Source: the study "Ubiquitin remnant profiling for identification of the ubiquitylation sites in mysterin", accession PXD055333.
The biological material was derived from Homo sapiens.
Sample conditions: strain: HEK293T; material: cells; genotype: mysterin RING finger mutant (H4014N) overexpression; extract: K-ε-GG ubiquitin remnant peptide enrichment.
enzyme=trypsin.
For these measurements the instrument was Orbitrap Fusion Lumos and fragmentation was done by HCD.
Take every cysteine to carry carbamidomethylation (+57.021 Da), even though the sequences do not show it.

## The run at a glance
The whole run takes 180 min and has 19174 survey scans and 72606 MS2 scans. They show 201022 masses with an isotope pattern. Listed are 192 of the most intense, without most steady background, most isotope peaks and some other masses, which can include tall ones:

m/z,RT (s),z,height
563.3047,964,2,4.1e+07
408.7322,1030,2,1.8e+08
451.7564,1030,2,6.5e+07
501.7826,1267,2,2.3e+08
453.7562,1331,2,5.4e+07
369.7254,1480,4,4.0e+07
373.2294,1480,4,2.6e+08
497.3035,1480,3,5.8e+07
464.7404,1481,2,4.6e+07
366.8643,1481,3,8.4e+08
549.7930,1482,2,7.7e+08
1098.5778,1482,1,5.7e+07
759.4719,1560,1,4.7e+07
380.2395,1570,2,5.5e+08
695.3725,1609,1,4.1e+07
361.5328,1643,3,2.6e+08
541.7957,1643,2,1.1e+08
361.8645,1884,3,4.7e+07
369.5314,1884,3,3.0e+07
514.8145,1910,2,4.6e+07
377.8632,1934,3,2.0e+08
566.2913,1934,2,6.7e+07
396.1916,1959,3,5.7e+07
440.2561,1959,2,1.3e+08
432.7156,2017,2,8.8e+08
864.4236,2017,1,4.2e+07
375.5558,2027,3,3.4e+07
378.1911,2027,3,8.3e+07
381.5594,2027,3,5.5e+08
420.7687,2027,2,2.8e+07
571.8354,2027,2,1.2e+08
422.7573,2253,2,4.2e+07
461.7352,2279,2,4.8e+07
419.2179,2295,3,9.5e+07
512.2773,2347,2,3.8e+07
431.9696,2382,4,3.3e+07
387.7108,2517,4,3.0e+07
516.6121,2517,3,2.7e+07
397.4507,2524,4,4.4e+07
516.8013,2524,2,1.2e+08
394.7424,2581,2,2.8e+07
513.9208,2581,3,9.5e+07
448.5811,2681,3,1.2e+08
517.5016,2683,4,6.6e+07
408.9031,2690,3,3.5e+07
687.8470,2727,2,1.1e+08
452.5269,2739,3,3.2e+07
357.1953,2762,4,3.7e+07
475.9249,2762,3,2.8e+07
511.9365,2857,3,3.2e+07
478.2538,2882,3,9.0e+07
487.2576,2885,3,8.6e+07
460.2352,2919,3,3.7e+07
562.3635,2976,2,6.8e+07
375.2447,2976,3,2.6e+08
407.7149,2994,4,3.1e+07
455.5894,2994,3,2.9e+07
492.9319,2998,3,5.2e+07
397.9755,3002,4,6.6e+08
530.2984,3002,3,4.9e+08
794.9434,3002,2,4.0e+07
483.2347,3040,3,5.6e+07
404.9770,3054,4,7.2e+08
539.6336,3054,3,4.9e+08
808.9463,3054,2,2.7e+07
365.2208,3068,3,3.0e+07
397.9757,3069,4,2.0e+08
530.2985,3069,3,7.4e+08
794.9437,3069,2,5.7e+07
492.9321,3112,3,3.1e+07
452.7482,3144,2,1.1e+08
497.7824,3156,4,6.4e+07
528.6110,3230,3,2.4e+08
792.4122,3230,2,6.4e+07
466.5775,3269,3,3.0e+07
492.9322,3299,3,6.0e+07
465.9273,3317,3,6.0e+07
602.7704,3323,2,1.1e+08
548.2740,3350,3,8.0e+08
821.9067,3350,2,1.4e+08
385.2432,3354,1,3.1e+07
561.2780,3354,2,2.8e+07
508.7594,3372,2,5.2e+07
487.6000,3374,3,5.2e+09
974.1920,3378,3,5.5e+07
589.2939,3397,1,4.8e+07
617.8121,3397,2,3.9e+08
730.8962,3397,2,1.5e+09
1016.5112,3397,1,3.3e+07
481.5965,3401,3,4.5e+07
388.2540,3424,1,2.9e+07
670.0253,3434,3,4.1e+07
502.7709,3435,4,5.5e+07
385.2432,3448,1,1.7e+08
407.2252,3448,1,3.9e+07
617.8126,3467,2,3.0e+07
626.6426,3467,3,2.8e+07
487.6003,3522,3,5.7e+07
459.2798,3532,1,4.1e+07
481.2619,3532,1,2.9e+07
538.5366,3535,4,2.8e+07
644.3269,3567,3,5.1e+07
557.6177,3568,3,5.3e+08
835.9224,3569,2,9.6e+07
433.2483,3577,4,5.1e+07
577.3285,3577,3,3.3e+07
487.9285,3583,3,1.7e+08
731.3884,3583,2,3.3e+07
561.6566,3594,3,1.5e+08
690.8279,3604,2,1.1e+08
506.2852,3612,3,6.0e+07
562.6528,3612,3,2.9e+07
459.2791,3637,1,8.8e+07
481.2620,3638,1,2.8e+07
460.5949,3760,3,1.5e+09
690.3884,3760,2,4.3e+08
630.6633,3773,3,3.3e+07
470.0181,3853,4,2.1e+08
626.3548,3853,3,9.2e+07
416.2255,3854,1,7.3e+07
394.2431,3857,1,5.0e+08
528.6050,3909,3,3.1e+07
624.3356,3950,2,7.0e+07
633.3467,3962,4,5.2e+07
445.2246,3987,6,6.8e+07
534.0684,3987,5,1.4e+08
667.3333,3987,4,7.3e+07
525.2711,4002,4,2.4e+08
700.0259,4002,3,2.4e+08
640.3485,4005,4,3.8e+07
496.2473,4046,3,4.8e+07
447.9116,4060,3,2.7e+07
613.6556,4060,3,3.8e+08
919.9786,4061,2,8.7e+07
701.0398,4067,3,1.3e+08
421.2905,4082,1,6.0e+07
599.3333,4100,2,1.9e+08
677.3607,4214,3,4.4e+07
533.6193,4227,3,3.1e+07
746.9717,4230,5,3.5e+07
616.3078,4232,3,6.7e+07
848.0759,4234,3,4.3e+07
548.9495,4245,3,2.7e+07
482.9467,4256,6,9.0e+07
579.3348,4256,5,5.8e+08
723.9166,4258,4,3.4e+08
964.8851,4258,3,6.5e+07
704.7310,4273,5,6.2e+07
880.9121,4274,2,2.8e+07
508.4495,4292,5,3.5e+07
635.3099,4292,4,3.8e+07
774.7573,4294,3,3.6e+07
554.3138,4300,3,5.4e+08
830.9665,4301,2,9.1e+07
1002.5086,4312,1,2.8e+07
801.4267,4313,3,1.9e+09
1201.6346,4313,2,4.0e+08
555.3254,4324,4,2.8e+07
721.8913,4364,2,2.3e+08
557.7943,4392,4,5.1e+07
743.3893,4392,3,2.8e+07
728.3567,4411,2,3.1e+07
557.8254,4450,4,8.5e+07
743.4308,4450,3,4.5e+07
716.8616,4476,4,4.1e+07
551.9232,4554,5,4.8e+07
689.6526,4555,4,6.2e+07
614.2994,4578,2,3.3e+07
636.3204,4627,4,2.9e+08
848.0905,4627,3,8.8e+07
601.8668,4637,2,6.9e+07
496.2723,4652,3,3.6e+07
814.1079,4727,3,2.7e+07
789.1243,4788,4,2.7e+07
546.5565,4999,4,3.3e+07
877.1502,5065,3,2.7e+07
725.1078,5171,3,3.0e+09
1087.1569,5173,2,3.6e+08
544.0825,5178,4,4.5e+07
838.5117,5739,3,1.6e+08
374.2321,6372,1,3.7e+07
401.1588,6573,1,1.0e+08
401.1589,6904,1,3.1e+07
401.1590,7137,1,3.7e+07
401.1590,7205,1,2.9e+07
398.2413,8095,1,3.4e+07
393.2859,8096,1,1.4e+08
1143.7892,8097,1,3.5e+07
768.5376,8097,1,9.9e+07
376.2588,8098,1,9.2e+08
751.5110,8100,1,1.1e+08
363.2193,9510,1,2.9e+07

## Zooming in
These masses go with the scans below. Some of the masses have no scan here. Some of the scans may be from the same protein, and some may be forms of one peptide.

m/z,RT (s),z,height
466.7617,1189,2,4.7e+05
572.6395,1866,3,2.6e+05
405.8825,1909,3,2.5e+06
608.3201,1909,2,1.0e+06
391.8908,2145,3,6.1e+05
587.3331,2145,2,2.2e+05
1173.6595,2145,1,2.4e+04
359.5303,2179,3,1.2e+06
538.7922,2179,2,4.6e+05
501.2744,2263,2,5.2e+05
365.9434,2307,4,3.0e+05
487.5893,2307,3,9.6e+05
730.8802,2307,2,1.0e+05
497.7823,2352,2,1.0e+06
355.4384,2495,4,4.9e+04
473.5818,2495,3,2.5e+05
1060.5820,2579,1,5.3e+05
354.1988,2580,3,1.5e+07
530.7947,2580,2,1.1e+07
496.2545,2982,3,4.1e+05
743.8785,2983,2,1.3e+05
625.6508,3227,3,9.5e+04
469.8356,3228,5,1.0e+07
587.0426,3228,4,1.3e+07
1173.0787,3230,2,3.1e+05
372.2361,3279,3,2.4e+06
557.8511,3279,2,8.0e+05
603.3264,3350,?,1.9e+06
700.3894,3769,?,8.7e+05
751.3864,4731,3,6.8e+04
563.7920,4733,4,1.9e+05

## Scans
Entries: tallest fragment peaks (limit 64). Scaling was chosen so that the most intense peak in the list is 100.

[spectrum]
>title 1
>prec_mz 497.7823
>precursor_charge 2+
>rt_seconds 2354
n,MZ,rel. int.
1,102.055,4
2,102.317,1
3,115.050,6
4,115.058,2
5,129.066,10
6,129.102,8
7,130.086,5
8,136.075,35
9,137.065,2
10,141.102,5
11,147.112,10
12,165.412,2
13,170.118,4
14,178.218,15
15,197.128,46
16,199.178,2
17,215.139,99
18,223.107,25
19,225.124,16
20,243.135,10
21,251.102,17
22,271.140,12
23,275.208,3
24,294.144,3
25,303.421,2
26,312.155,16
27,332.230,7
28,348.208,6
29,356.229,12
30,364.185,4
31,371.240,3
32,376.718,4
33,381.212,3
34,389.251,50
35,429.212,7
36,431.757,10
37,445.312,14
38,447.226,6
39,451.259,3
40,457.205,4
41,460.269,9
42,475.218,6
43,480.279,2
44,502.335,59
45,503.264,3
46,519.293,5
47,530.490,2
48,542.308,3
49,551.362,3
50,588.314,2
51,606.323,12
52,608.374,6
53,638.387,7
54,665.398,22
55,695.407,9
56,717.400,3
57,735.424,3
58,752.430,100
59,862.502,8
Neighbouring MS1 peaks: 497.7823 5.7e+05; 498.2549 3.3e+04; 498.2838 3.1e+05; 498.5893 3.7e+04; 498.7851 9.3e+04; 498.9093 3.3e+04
Matched peaks: 147.11 is y1; 389.25 is y2; 502.34 is y3; 665.40 is y4; 752.43 is y5; 376.72 is y5 2+; 243.14 is b2; 129.10 is y1-H2O; 130.09 is y1-NH3; 371.24 is y2-H2O; 225.12 is b2-H2O; 312.16 is b3-H2O; 475.22 is b4-H2O; 102.06 is a1; 215.14 is a2; 223.11 is internal-SY-CO; 251.10 is internal-SY; 356.23 is internal-LK(+114.04); 364.19 is internal-ISY; 519.29 is internal-YLK(+114.04); 606.32 is internal-SYLK(+114.04); 136.08 is immonium Y
Best match: EISYLK(+114.04)K
Conf.: 90%
Protein: Poly [ADP-ribose] polymerase 1 (PARP1, P09874)

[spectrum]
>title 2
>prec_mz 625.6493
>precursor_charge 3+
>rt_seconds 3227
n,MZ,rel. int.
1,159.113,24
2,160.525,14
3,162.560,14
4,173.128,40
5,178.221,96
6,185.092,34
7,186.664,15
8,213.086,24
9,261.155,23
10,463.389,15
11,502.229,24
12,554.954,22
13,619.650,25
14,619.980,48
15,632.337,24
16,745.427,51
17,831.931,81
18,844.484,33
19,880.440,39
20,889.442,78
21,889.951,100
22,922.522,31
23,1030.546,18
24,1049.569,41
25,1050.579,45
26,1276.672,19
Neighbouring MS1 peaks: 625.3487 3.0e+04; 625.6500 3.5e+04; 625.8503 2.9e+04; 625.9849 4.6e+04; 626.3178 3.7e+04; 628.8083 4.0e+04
Matched peaks: 261.16 is y3; 632.34 is y5; 745.43 is y6; 844.48 is y7; 1276.67 is y11; 831.93 is y15 2+; 554.95 is y15 3+; 889.44 is y16 2+; 213.09 is b2; 880.44 is y16-H2O 2+; 185.09 is a2; 619.65 is parent-H2O 3+; 619.98 is parent-NH3 3+; 889.95 is y16 2+ isotope
Best match: PDSGLEHSAHVLEK(+114.04)GGK
Conf.: 85%
Protein: Poly [ADP-ribose] polymerase 1 (PARP1, P09874)

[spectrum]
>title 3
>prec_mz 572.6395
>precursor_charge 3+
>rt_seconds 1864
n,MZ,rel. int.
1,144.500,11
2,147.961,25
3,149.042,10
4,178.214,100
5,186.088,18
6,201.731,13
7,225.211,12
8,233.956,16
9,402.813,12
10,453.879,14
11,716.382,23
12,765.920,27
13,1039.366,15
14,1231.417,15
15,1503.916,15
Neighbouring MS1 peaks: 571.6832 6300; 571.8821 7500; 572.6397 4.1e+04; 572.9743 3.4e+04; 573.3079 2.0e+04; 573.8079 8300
Matched peaks: 716.38 is y11 2+; 765.92 is y12 2+; 186.09 is b2
Best match: GQVK(+114.04)EEGINKSEKR
Conf.: 25%
Not ruled out: GQVKEEGINKSEK(+114.04)R - 20%; GQVKEEGINK(+114.04)SEKR - 15%
Protein: Poly [ADP-ribose] polymerase 1 (PARP1, P09874), if the peptide is right

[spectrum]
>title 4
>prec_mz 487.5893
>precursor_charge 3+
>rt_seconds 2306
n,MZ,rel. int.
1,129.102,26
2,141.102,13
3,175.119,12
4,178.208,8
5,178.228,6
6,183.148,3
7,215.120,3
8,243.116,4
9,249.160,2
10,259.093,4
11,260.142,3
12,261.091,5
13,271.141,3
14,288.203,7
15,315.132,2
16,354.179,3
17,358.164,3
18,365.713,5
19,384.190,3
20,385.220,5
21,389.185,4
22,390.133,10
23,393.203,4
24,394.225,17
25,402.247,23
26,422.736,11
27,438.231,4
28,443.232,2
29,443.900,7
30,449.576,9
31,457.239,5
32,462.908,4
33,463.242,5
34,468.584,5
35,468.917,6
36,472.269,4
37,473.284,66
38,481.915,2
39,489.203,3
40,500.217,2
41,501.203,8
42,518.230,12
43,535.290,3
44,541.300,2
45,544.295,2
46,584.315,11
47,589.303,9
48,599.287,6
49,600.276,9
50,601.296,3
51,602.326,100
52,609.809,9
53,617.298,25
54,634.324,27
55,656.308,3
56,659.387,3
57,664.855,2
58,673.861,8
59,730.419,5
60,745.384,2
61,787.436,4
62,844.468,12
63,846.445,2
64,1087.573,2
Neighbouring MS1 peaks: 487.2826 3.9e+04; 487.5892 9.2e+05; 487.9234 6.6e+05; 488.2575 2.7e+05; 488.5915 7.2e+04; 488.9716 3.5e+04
Matched peaks: 175.12 is y1; 288.20 is y2; 402.25 is y3; 473.28 is y4; 602.33 is y5; 844.47 is y6; 422.74 is y6 2+; 472.27 is y7 2+; 260.14 is b2; 389.19 is b3; 518.23 is b4; 617.30 is b5; 385.22 is y3-NH3; 584.32 is y5-H2O; 243.12 is b2-NH3; 500.22 is b4-H2O; 501.20 is b4-NH3; 599.29 is b5-H2O; 600.28 is b5-NH3; 589.30 is a5; 481.92 is parent-NH3 3+; 259.09 is internal-EE; 261.09 is internal-ME; 315.13 is internal-EAN; 358.16 is internal-EEV; 390.13 is internal-MEE; 489.20 is internal-MEEV
Best match: KMEEVK(+114.04)EANIR
Conf.: 99%
Protein: Poly [ADP-ribose] polymerase 1 (PARP1, P09874)

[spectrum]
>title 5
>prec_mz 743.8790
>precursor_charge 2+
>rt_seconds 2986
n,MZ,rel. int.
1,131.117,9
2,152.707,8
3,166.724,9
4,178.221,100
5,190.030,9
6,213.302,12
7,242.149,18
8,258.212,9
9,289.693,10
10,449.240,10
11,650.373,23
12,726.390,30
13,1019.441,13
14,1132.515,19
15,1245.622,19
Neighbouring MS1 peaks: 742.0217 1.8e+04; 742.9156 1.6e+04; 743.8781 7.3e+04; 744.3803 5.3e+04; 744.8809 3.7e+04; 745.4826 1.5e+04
Matched peaks: 1019.44 is y7; 1132.52 is y8; 1245.62 is y9; 242.15 is b2
Best match: LQLLEDDK(+114.04)ENR
Conf.: 90%
Protein: Poly [ADP-ribose] polymerase 1 (PARP1, P09874)

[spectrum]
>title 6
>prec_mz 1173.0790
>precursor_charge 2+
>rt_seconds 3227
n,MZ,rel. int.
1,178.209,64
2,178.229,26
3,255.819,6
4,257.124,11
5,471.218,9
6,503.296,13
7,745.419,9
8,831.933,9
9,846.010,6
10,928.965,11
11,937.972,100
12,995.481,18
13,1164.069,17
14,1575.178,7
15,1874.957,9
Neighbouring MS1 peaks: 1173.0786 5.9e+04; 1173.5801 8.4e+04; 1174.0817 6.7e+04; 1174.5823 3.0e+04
Matched peaks: 503.30 is y4; 745.42 is y6; 831.93 is y15 2+; 1874.96 is y17; 937.97 is y17 2+; 995.48 is y18 2+; 257.12 is b4; 471.22 is b6; 928.97 is y17-H2O 2+; 1164.07 is parent-H2O 2+
Best match: GGAAVDPDSGLEHSAHVLEK(+114.04)GGK
Conf.: 85%
Protein: Poly [ADP-ribose] polymerase 1 (PARP1, P09874)

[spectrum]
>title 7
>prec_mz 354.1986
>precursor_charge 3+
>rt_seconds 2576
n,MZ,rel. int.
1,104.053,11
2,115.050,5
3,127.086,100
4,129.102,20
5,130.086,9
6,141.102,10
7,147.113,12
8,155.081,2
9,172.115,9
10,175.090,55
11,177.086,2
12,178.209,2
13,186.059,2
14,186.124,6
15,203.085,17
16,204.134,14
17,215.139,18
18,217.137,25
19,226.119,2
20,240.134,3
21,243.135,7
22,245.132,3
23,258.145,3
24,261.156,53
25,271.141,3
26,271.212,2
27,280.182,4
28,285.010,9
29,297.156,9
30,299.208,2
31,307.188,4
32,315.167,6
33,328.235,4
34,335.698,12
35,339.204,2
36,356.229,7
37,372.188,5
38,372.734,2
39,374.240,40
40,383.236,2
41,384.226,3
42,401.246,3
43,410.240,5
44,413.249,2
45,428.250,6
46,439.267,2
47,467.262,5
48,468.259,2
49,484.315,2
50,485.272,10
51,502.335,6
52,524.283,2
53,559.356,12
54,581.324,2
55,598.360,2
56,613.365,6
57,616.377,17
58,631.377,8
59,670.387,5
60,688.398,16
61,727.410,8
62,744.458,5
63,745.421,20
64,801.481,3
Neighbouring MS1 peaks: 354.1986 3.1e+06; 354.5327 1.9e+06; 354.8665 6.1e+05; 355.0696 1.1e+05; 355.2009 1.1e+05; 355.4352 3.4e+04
Matched peaks: 147.11 is y1; 204.13 is y2; 261.16 is y3; 374.24 is y4; 616.38 is y5; 745.42 is y6; 203.09 is b2; 129.10 is y1-H2O; 130.09 is y1-NH3; 186.12 is y2-H2O; 356.23 is y4-H2O; 727.41 is y6-H2O; 175.09 is a2; 413.25 is internal-K(+114.04)LG; 467.26 is internal-IEK(+114.04)-H2O; 485.27 is internal-IEK(+114.04); 598.36 is internal-IEK(+114.04)L; 104.05 is immonium M
Best match: AMIEK(+114.04)LGGK
Conf.: 99%
Protein: Poly [ADP-ribose] polymerase 1 (PARP1, P09874)

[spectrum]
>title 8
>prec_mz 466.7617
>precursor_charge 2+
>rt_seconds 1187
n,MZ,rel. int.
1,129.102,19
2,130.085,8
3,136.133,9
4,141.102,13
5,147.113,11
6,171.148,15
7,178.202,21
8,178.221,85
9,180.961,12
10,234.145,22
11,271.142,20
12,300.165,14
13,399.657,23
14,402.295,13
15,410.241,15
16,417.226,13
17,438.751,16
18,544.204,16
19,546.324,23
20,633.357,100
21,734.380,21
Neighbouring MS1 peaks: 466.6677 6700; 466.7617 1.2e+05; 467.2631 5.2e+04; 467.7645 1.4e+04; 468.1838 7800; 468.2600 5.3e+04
Matched peaks: 147.11 is y1; 234.15 is y2; 546.32 is y6; 633.36 is y7; 300.17 is b2; 129.10 is y1-H2O; 130.09 is y1-NH3
Best match: GK(+114.04)SGAALSK
Conf.: 85%
Protein: Poly [ADP-ribose] polymerase 1 (PARP1, P09874)

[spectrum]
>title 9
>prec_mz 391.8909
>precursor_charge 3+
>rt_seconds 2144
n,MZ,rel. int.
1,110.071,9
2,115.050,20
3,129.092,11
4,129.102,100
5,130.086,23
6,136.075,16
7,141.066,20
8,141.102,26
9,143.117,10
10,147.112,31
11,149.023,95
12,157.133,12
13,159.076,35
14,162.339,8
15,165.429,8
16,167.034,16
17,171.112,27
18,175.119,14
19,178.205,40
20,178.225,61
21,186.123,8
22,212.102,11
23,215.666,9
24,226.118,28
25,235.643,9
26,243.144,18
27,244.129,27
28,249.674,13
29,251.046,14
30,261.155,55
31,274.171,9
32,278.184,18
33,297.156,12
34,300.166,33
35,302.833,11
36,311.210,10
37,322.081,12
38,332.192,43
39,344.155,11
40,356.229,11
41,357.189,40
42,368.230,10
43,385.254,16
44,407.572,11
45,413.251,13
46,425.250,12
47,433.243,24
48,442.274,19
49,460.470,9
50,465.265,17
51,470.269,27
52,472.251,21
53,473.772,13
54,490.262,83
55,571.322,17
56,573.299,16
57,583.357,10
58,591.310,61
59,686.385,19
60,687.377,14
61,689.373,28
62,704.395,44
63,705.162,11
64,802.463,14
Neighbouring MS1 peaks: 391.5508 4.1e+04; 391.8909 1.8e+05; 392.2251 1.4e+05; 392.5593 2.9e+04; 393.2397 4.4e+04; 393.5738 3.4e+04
Matched peaks: 147.11 is y1; 261.16 is y2; 332.19 is y3; 433.24 is y4; 490.26 is y5; 591.31 is y6; 704.40 is y7; 473.77 is y8 2+; 171.11 is b2; 470.27 is b4; 235.64 is b4 2+; 583.36 is b5; 129.10 is y1-H2O; 130.09 is y1-NH3; 243.14 is y2-H2O; 244.13 is y2-NH3; 472.25 is y5-H2O; 573.30 is y6-H2O; 686.39 is y7-H2O; 687.38 is y7-NH3; 465.27 is y8-NH3 2+; 143.12 is a2; 442.27 is a4; 344.16 is internal-GTAN; 357.19 is internal-GGK(+114.04); 413.25 is internal-GK(+114.04)L
Best match: LGGK(+114.04)LTGTANK
Conf.: 99%
Protein: Poly [ADP-ribose] polymerase 1 (PARP1, P09874)

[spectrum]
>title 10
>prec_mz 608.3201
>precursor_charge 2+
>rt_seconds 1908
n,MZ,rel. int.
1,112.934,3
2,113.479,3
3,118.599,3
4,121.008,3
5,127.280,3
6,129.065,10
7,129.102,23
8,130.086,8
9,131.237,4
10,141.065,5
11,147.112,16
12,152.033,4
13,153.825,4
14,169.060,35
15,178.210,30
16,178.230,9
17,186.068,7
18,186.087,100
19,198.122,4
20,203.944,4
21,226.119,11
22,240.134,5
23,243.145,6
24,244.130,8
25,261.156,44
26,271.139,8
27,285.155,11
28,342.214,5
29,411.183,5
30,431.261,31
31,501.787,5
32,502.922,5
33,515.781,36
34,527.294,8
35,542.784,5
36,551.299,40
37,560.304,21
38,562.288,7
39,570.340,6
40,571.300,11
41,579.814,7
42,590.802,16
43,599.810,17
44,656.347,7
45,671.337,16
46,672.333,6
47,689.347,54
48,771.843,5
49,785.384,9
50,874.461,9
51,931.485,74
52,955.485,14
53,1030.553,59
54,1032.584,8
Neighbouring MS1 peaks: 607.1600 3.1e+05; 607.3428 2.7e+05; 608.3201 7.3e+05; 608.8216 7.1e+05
Matched peaks: 147.11 is y1; 261.16 is y2; 431.26 is y4; 560.30 is y5; 689.35 is y6; 931.49 is y7; 1030.55 is y8; 515.78 is y8 2+; 579.81 is y9 2+; 186.09 is b2; 285.16 is b3; 527.29 is b4; 785.38 is b6; 955.49 is b8; 129.10 is y1-H2O; 130.09 is y1-NH3; 243.15 is y2-H2O; 244.13 is y2-NH3; 671.34 is y6-H2O; 571.30 is y9-NH3 2+; 169.06 is b2-NH3; 599.81 is parent-NH3 2+; 342.21 is internal-VK(+114.04)
Best match: GQVK(+114.04)EEGINK
Conf.: 99%
Protein: Poly [ADP-ribose] polymerase 1 (PARP1, P09874)

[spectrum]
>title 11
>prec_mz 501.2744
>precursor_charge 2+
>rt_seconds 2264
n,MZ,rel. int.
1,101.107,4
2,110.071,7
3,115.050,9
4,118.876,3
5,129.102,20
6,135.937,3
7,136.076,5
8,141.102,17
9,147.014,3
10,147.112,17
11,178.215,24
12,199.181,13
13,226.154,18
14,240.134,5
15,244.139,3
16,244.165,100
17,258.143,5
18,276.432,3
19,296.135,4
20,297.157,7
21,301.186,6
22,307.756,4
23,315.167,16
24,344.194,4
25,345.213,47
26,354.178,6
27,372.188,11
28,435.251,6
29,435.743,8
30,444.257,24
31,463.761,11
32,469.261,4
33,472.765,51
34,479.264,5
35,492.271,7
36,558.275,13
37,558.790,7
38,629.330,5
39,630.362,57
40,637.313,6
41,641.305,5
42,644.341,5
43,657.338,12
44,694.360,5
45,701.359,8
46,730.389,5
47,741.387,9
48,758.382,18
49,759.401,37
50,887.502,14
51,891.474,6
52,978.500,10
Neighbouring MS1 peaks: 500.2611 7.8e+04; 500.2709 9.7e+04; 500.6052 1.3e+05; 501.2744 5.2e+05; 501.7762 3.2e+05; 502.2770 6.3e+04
Matched peaks: 147.11 is y1; 244.17 is y2; 345.21 is y3; 630.36 is y5; 759.40 is y6; 372.19 is b2; 657.34 is b4; 758.38 is b5; 129.10 is y1-H2O; 226.15 is y2-H2O; 741.39 is y6-H2O; 354.18 is b2-H2O; 344.19 is a2; 730.39 is a5; 492.27 is parent-H2O 2+; 101.11 is immonium K
Best match: K(+114.04)EWVTPK
Conf.: 99%
Protein: Poly [ADP-ribose] polymerase 1 (PARP1, P09874)

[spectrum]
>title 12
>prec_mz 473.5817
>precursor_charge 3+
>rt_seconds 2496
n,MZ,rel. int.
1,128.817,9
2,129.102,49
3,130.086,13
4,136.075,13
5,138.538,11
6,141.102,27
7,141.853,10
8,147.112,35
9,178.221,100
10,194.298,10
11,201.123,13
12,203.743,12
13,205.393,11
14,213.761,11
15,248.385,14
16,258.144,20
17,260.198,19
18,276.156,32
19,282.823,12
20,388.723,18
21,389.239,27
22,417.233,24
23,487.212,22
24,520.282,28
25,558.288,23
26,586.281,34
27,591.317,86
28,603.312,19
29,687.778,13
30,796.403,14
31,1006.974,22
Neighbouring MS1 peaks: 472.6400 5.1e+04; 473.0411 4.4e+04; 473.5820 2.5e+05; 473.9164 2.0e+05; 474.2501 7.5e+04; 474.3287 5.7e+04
Matched peaks: 147.11 is y1; 276.16 is y2; 389.24 is y3; 520.28 is y4; 591.32 is y5; 417.23 is y6 2+; 487.21 is b4; 586.28 is b5; 129.10 is y1-H2O; 130.09 is y1-NH3; 258.14 is y2-H2O; 558.29 is a5
Best match: NKDEVK(+114.04)AMIEK
Conf.: 99%
Protein: Poly [ADP-ribose] polymerase 1 (PARP1, P09874)

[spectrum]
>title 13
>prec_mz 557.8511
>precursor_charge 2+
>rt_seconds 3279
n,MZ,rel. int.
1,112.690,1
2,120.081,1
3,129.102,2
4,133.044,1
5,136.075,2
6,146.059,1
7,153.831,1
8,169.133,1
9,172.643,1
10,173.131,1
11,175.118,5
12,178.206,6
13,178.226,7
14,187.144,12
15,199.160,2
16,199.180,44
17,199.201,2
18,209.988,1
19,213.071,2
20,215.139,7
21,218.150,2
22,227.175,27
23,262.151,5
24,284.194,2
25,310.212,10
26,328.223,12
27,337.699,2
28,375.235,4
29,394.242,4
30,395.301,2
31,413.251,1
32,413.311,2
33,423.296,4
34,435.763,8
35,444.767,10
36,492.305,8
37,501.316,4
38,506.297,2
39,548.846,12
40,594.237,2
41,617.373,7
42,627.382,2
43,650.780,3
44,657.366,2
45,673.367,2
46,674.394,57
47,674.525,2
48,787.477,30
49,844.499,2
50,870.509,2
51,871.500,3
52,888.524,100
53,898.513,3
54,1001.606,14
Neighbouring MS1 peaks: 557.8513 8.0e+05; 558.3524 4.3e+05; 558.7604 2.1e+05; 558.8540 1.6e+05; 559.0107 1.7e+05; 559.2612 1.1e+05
Matched peaks: 175.12 is y1; 262.15 is y2; 375.24 is y3; 617.37 is y4; 674.39 is y5; 337.70 is y5 2+; 787.48 is y6; 394.24 is y6 2+; 888.52 is y7; 444.77 is y7 2+; 1001.61 is y8; 227.18 is b2; 328.22 is b3; 657.37 is y5-NH3; 870.51 is y7-H2O; 871.50 is y7-NH3; 435.76 is y7-H2O 2+; 492.31 is y8-H2O 2+; 310.21 is b3-H2O; 423.30 is b4-H2O; 199.18 is a2; 548.85 is parent-H2O 2+; 187.14 is internal-LT-CO; 215.14 is internal-LT; 413.25 is internal-LGK(+114.04)
Best match: ILTLGK(+114.04)LSR
Conf.: 99%
Protein: Poly [ADP-ribose] polymerase 1 (PARP1, P09874)

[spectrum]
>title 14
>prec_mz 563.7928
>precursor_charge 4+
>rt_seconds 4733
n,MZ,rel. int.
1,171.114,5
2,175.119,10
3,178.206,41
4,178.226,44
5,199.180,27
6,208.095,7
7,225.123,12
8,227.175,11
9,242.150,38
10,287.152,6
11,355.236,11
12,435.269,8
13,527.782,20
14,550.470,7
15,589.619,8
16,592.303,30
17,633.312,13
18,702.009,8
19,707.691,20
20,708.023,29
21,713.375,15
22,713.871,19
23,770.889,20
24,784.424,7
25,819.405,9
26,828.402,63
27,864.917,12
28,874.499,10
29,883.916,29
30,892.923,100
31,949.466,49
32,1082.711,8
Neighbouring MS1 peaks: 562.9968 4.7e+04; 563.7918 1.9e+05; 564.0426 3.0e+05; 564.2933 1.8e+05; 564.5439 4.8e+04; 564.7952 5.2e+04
Matched peaks: 175.12 is y1; 435.27 is y3; 784.42 is y5; 527.78 is y7 2+; 592.30 is y8 2+; 713.38 is y9 2+; 770.89 is y10 2+; 828.40 is y11 2+; 892.92 is y12 2+; 949.47 is y13 2+; 633.31 is y13 3+; 242.15 is b2; 355.24 is b3; 819.41 is y11-H2O 2+; 883.92 is y12-H2O 2+; 225.12 is b2-NH3; 199.18 is internal-LL-CO; 227.18 is internal-LL; 713.87 is y9 2+ isotope
Best match: LQLLEDDK(+114.04)ENRYWIFR
Conf.: 99%
Protein: Poly [ADP-ribose] polymerase 1 (PARP1, P09874)

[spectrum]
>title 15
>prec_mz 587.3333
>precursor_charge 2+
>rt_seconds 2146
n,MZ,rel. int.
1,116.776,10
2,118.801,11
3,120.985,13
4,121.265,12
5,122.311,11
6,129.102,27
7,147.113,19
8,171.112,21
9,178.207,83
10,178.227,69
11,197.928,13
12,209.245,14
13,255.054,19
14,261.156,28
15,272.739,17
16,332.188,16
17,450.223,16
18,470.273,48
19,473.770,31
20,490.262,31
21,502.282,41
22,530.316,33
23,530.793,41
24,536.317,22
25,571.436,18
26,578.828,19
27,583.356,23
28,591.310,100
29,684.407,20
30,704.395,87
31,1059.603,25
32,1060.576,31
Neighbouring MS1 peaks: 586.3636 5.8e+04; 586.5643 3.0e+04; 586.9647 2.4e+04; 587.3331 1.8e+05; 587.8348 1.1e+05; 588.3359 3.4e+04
The same neutral mass as scan 9, at another charge and at about the same time. Shared peaks include that scan's b4, b5, y1, y2, y5, y6, y7 and y8 2+.
Matched peaks: 147.11 is y1; 261.16 is y2; 490.26 is y5; 591.31 is y6; 704.40 is y7; 473.77 is y8 2+; 502.28 is y9 2+; 1060.58 is y10; 530.79 is y10 2+; 171.11 is b2; 470.27 is b4; 583.36 is b5; 684.41 is b6; 129.10 is y1-H2O
Best match: LGGK(+114.04)LTGTANK
Conf.: 99%
Protein: Poly [ADP-ribose] polymerase 1 (PARP1, P09874)

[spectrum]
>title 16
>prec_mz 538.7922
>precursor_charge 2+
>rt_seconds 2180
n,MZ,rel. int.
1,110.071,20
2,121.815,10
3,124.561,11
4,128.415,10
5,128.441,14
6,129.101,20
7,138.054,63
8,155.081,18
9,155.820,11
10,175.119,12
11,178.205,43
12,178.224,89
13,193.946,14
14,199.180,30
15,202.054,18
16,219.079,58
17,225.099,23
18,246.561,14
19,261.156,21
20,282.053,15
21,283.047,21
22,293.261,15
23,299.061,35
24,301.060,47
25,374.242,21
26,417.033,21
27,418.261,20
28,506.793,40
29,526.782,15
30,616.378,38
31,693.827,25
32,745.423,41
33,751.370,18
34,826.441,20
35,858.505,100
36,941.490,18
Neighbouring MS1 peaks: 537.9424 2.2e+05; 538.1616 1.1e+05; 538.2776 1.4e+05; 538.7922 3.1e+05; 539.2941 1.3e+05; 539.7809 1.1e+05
Against scan 7, the neutral mass is about 16.00 Da heavier. Recurring here: scan 7's y3, y4, y5 and y6. Shifted by that mass: scan 7's b2 to 219.08.
Matched peaks: 261.16 is y3; 374.24 is y4; 616.38 is y5; 745.42 is y6; 858.51 is y7; 219.08 is b2; 129.10 is y1-H2O; 155.08 is b2-CH4SO; 506.79 is parent-CH4SO 2+
Best match: AM(+15.99)IEK(+114.04)LGGK
Conf.: 99%
Protein: Poly [ADP-ribose] polymerase 1 (PARP1, P09874)

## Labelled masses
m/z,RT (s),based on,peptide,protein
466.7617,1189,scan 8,GK(+114.04)SGAALSK,PARP1
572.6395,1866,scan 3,GQVK(+114.04)EEGINKSEKR (only a guess),"PARP1, if the peptide is right"
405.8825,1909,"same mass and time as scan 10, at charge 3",GQVK(+114.04)EEGINK,PARP1
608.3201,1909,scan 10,GQVK(+114.04)EEGINK,PARP1
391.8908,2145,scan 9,LGGK(+114.04)LTGTANK,PARP1
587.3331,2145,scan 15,LGGK(+114.04)LTGTANK,PARP1
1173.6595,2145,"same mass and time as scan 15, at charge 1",LGGK(+114.04)LTGTANK,PARP1
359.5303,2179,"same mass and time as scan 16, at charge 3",AM(+15.99)IEK(+114.04)LGGK,PARP1
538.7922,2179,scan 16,AM(+15.99)IEK(+114.04)LGGK,PARP1
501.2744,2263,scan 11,K(+114.04)EWVTPK,PARP1
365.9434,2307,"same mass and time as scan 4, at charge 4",KMEEVK(+114.04)EANIR,PARP1
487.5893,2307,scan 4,KMEEVK(+114.04)EANIR,PARP1
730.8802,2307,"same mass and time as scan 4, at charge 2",KMEEVK(+114.04)EANIR,PARP1
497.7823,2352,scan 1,EISYLK(+114.04)K,PARP1
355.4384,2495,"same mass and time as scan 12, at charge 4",NKDEVK(+114.04)AMIEK,PARP1
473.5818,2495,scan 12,NKDEVK(+114.04)AMIEK,PARP1
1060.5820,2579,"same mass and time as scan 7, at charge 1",AMIEK(+114.04)LGGK,PARP1
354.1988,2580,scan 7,AMIEK(+114.04)LGGK,PARP1
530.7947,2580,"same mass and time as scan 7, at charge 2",AMIEK(+114.04)LGGK,PARP1
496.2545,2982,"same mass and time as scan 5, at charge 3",LQLLEDDK(+114.04)ENR,PARP1
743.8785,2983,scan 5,LQLLEDDK(+114.04)ENR,PARP1
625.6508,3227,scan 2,PDSGLEHSAHVLEK(+114.04)GGK,PARP1
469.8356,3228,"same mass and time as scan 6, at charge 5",GGAAVDPDSGLEHSAHVLEK(+114.04)GGK,PARP1
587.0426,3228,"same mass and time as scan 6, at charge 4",GGAAVDPDSGLEHSAHVLEK(+114.04)GGK,PARP1
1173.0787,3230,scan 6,GGAAVDPDSGLEHSAHVLEK(+114.04)GGK,PARP1
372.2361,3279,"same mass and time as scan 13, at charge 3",ILTLGK(+114.04)LSR,PARP1
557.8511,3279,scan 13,ILTLGK(+114.04)LSR,PARP1
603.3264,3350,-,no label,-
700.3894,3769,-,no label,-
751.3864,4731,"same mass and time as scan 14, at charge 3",LQLLEDDK(+114.04)ENRYWIFR,PARP1
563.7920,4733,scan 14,LQLLEDDK(+114.04)ENRYWIFR,PARP1

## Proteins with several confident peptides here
- Scans 1, 2, 4, 5, 6, 7, 8, 9, 10, 11, 12, 13, 14, 15 and 16: 13 peptides of Poly [ADP-ribose] polymerase 1 (PARP1, P09874). These scans cover residues 331-337, 341-347, 395-425, 442-452, 497-505, 509-518, 529-551 and 572-587 of its 1014 residues. Scan 3 may belong here too.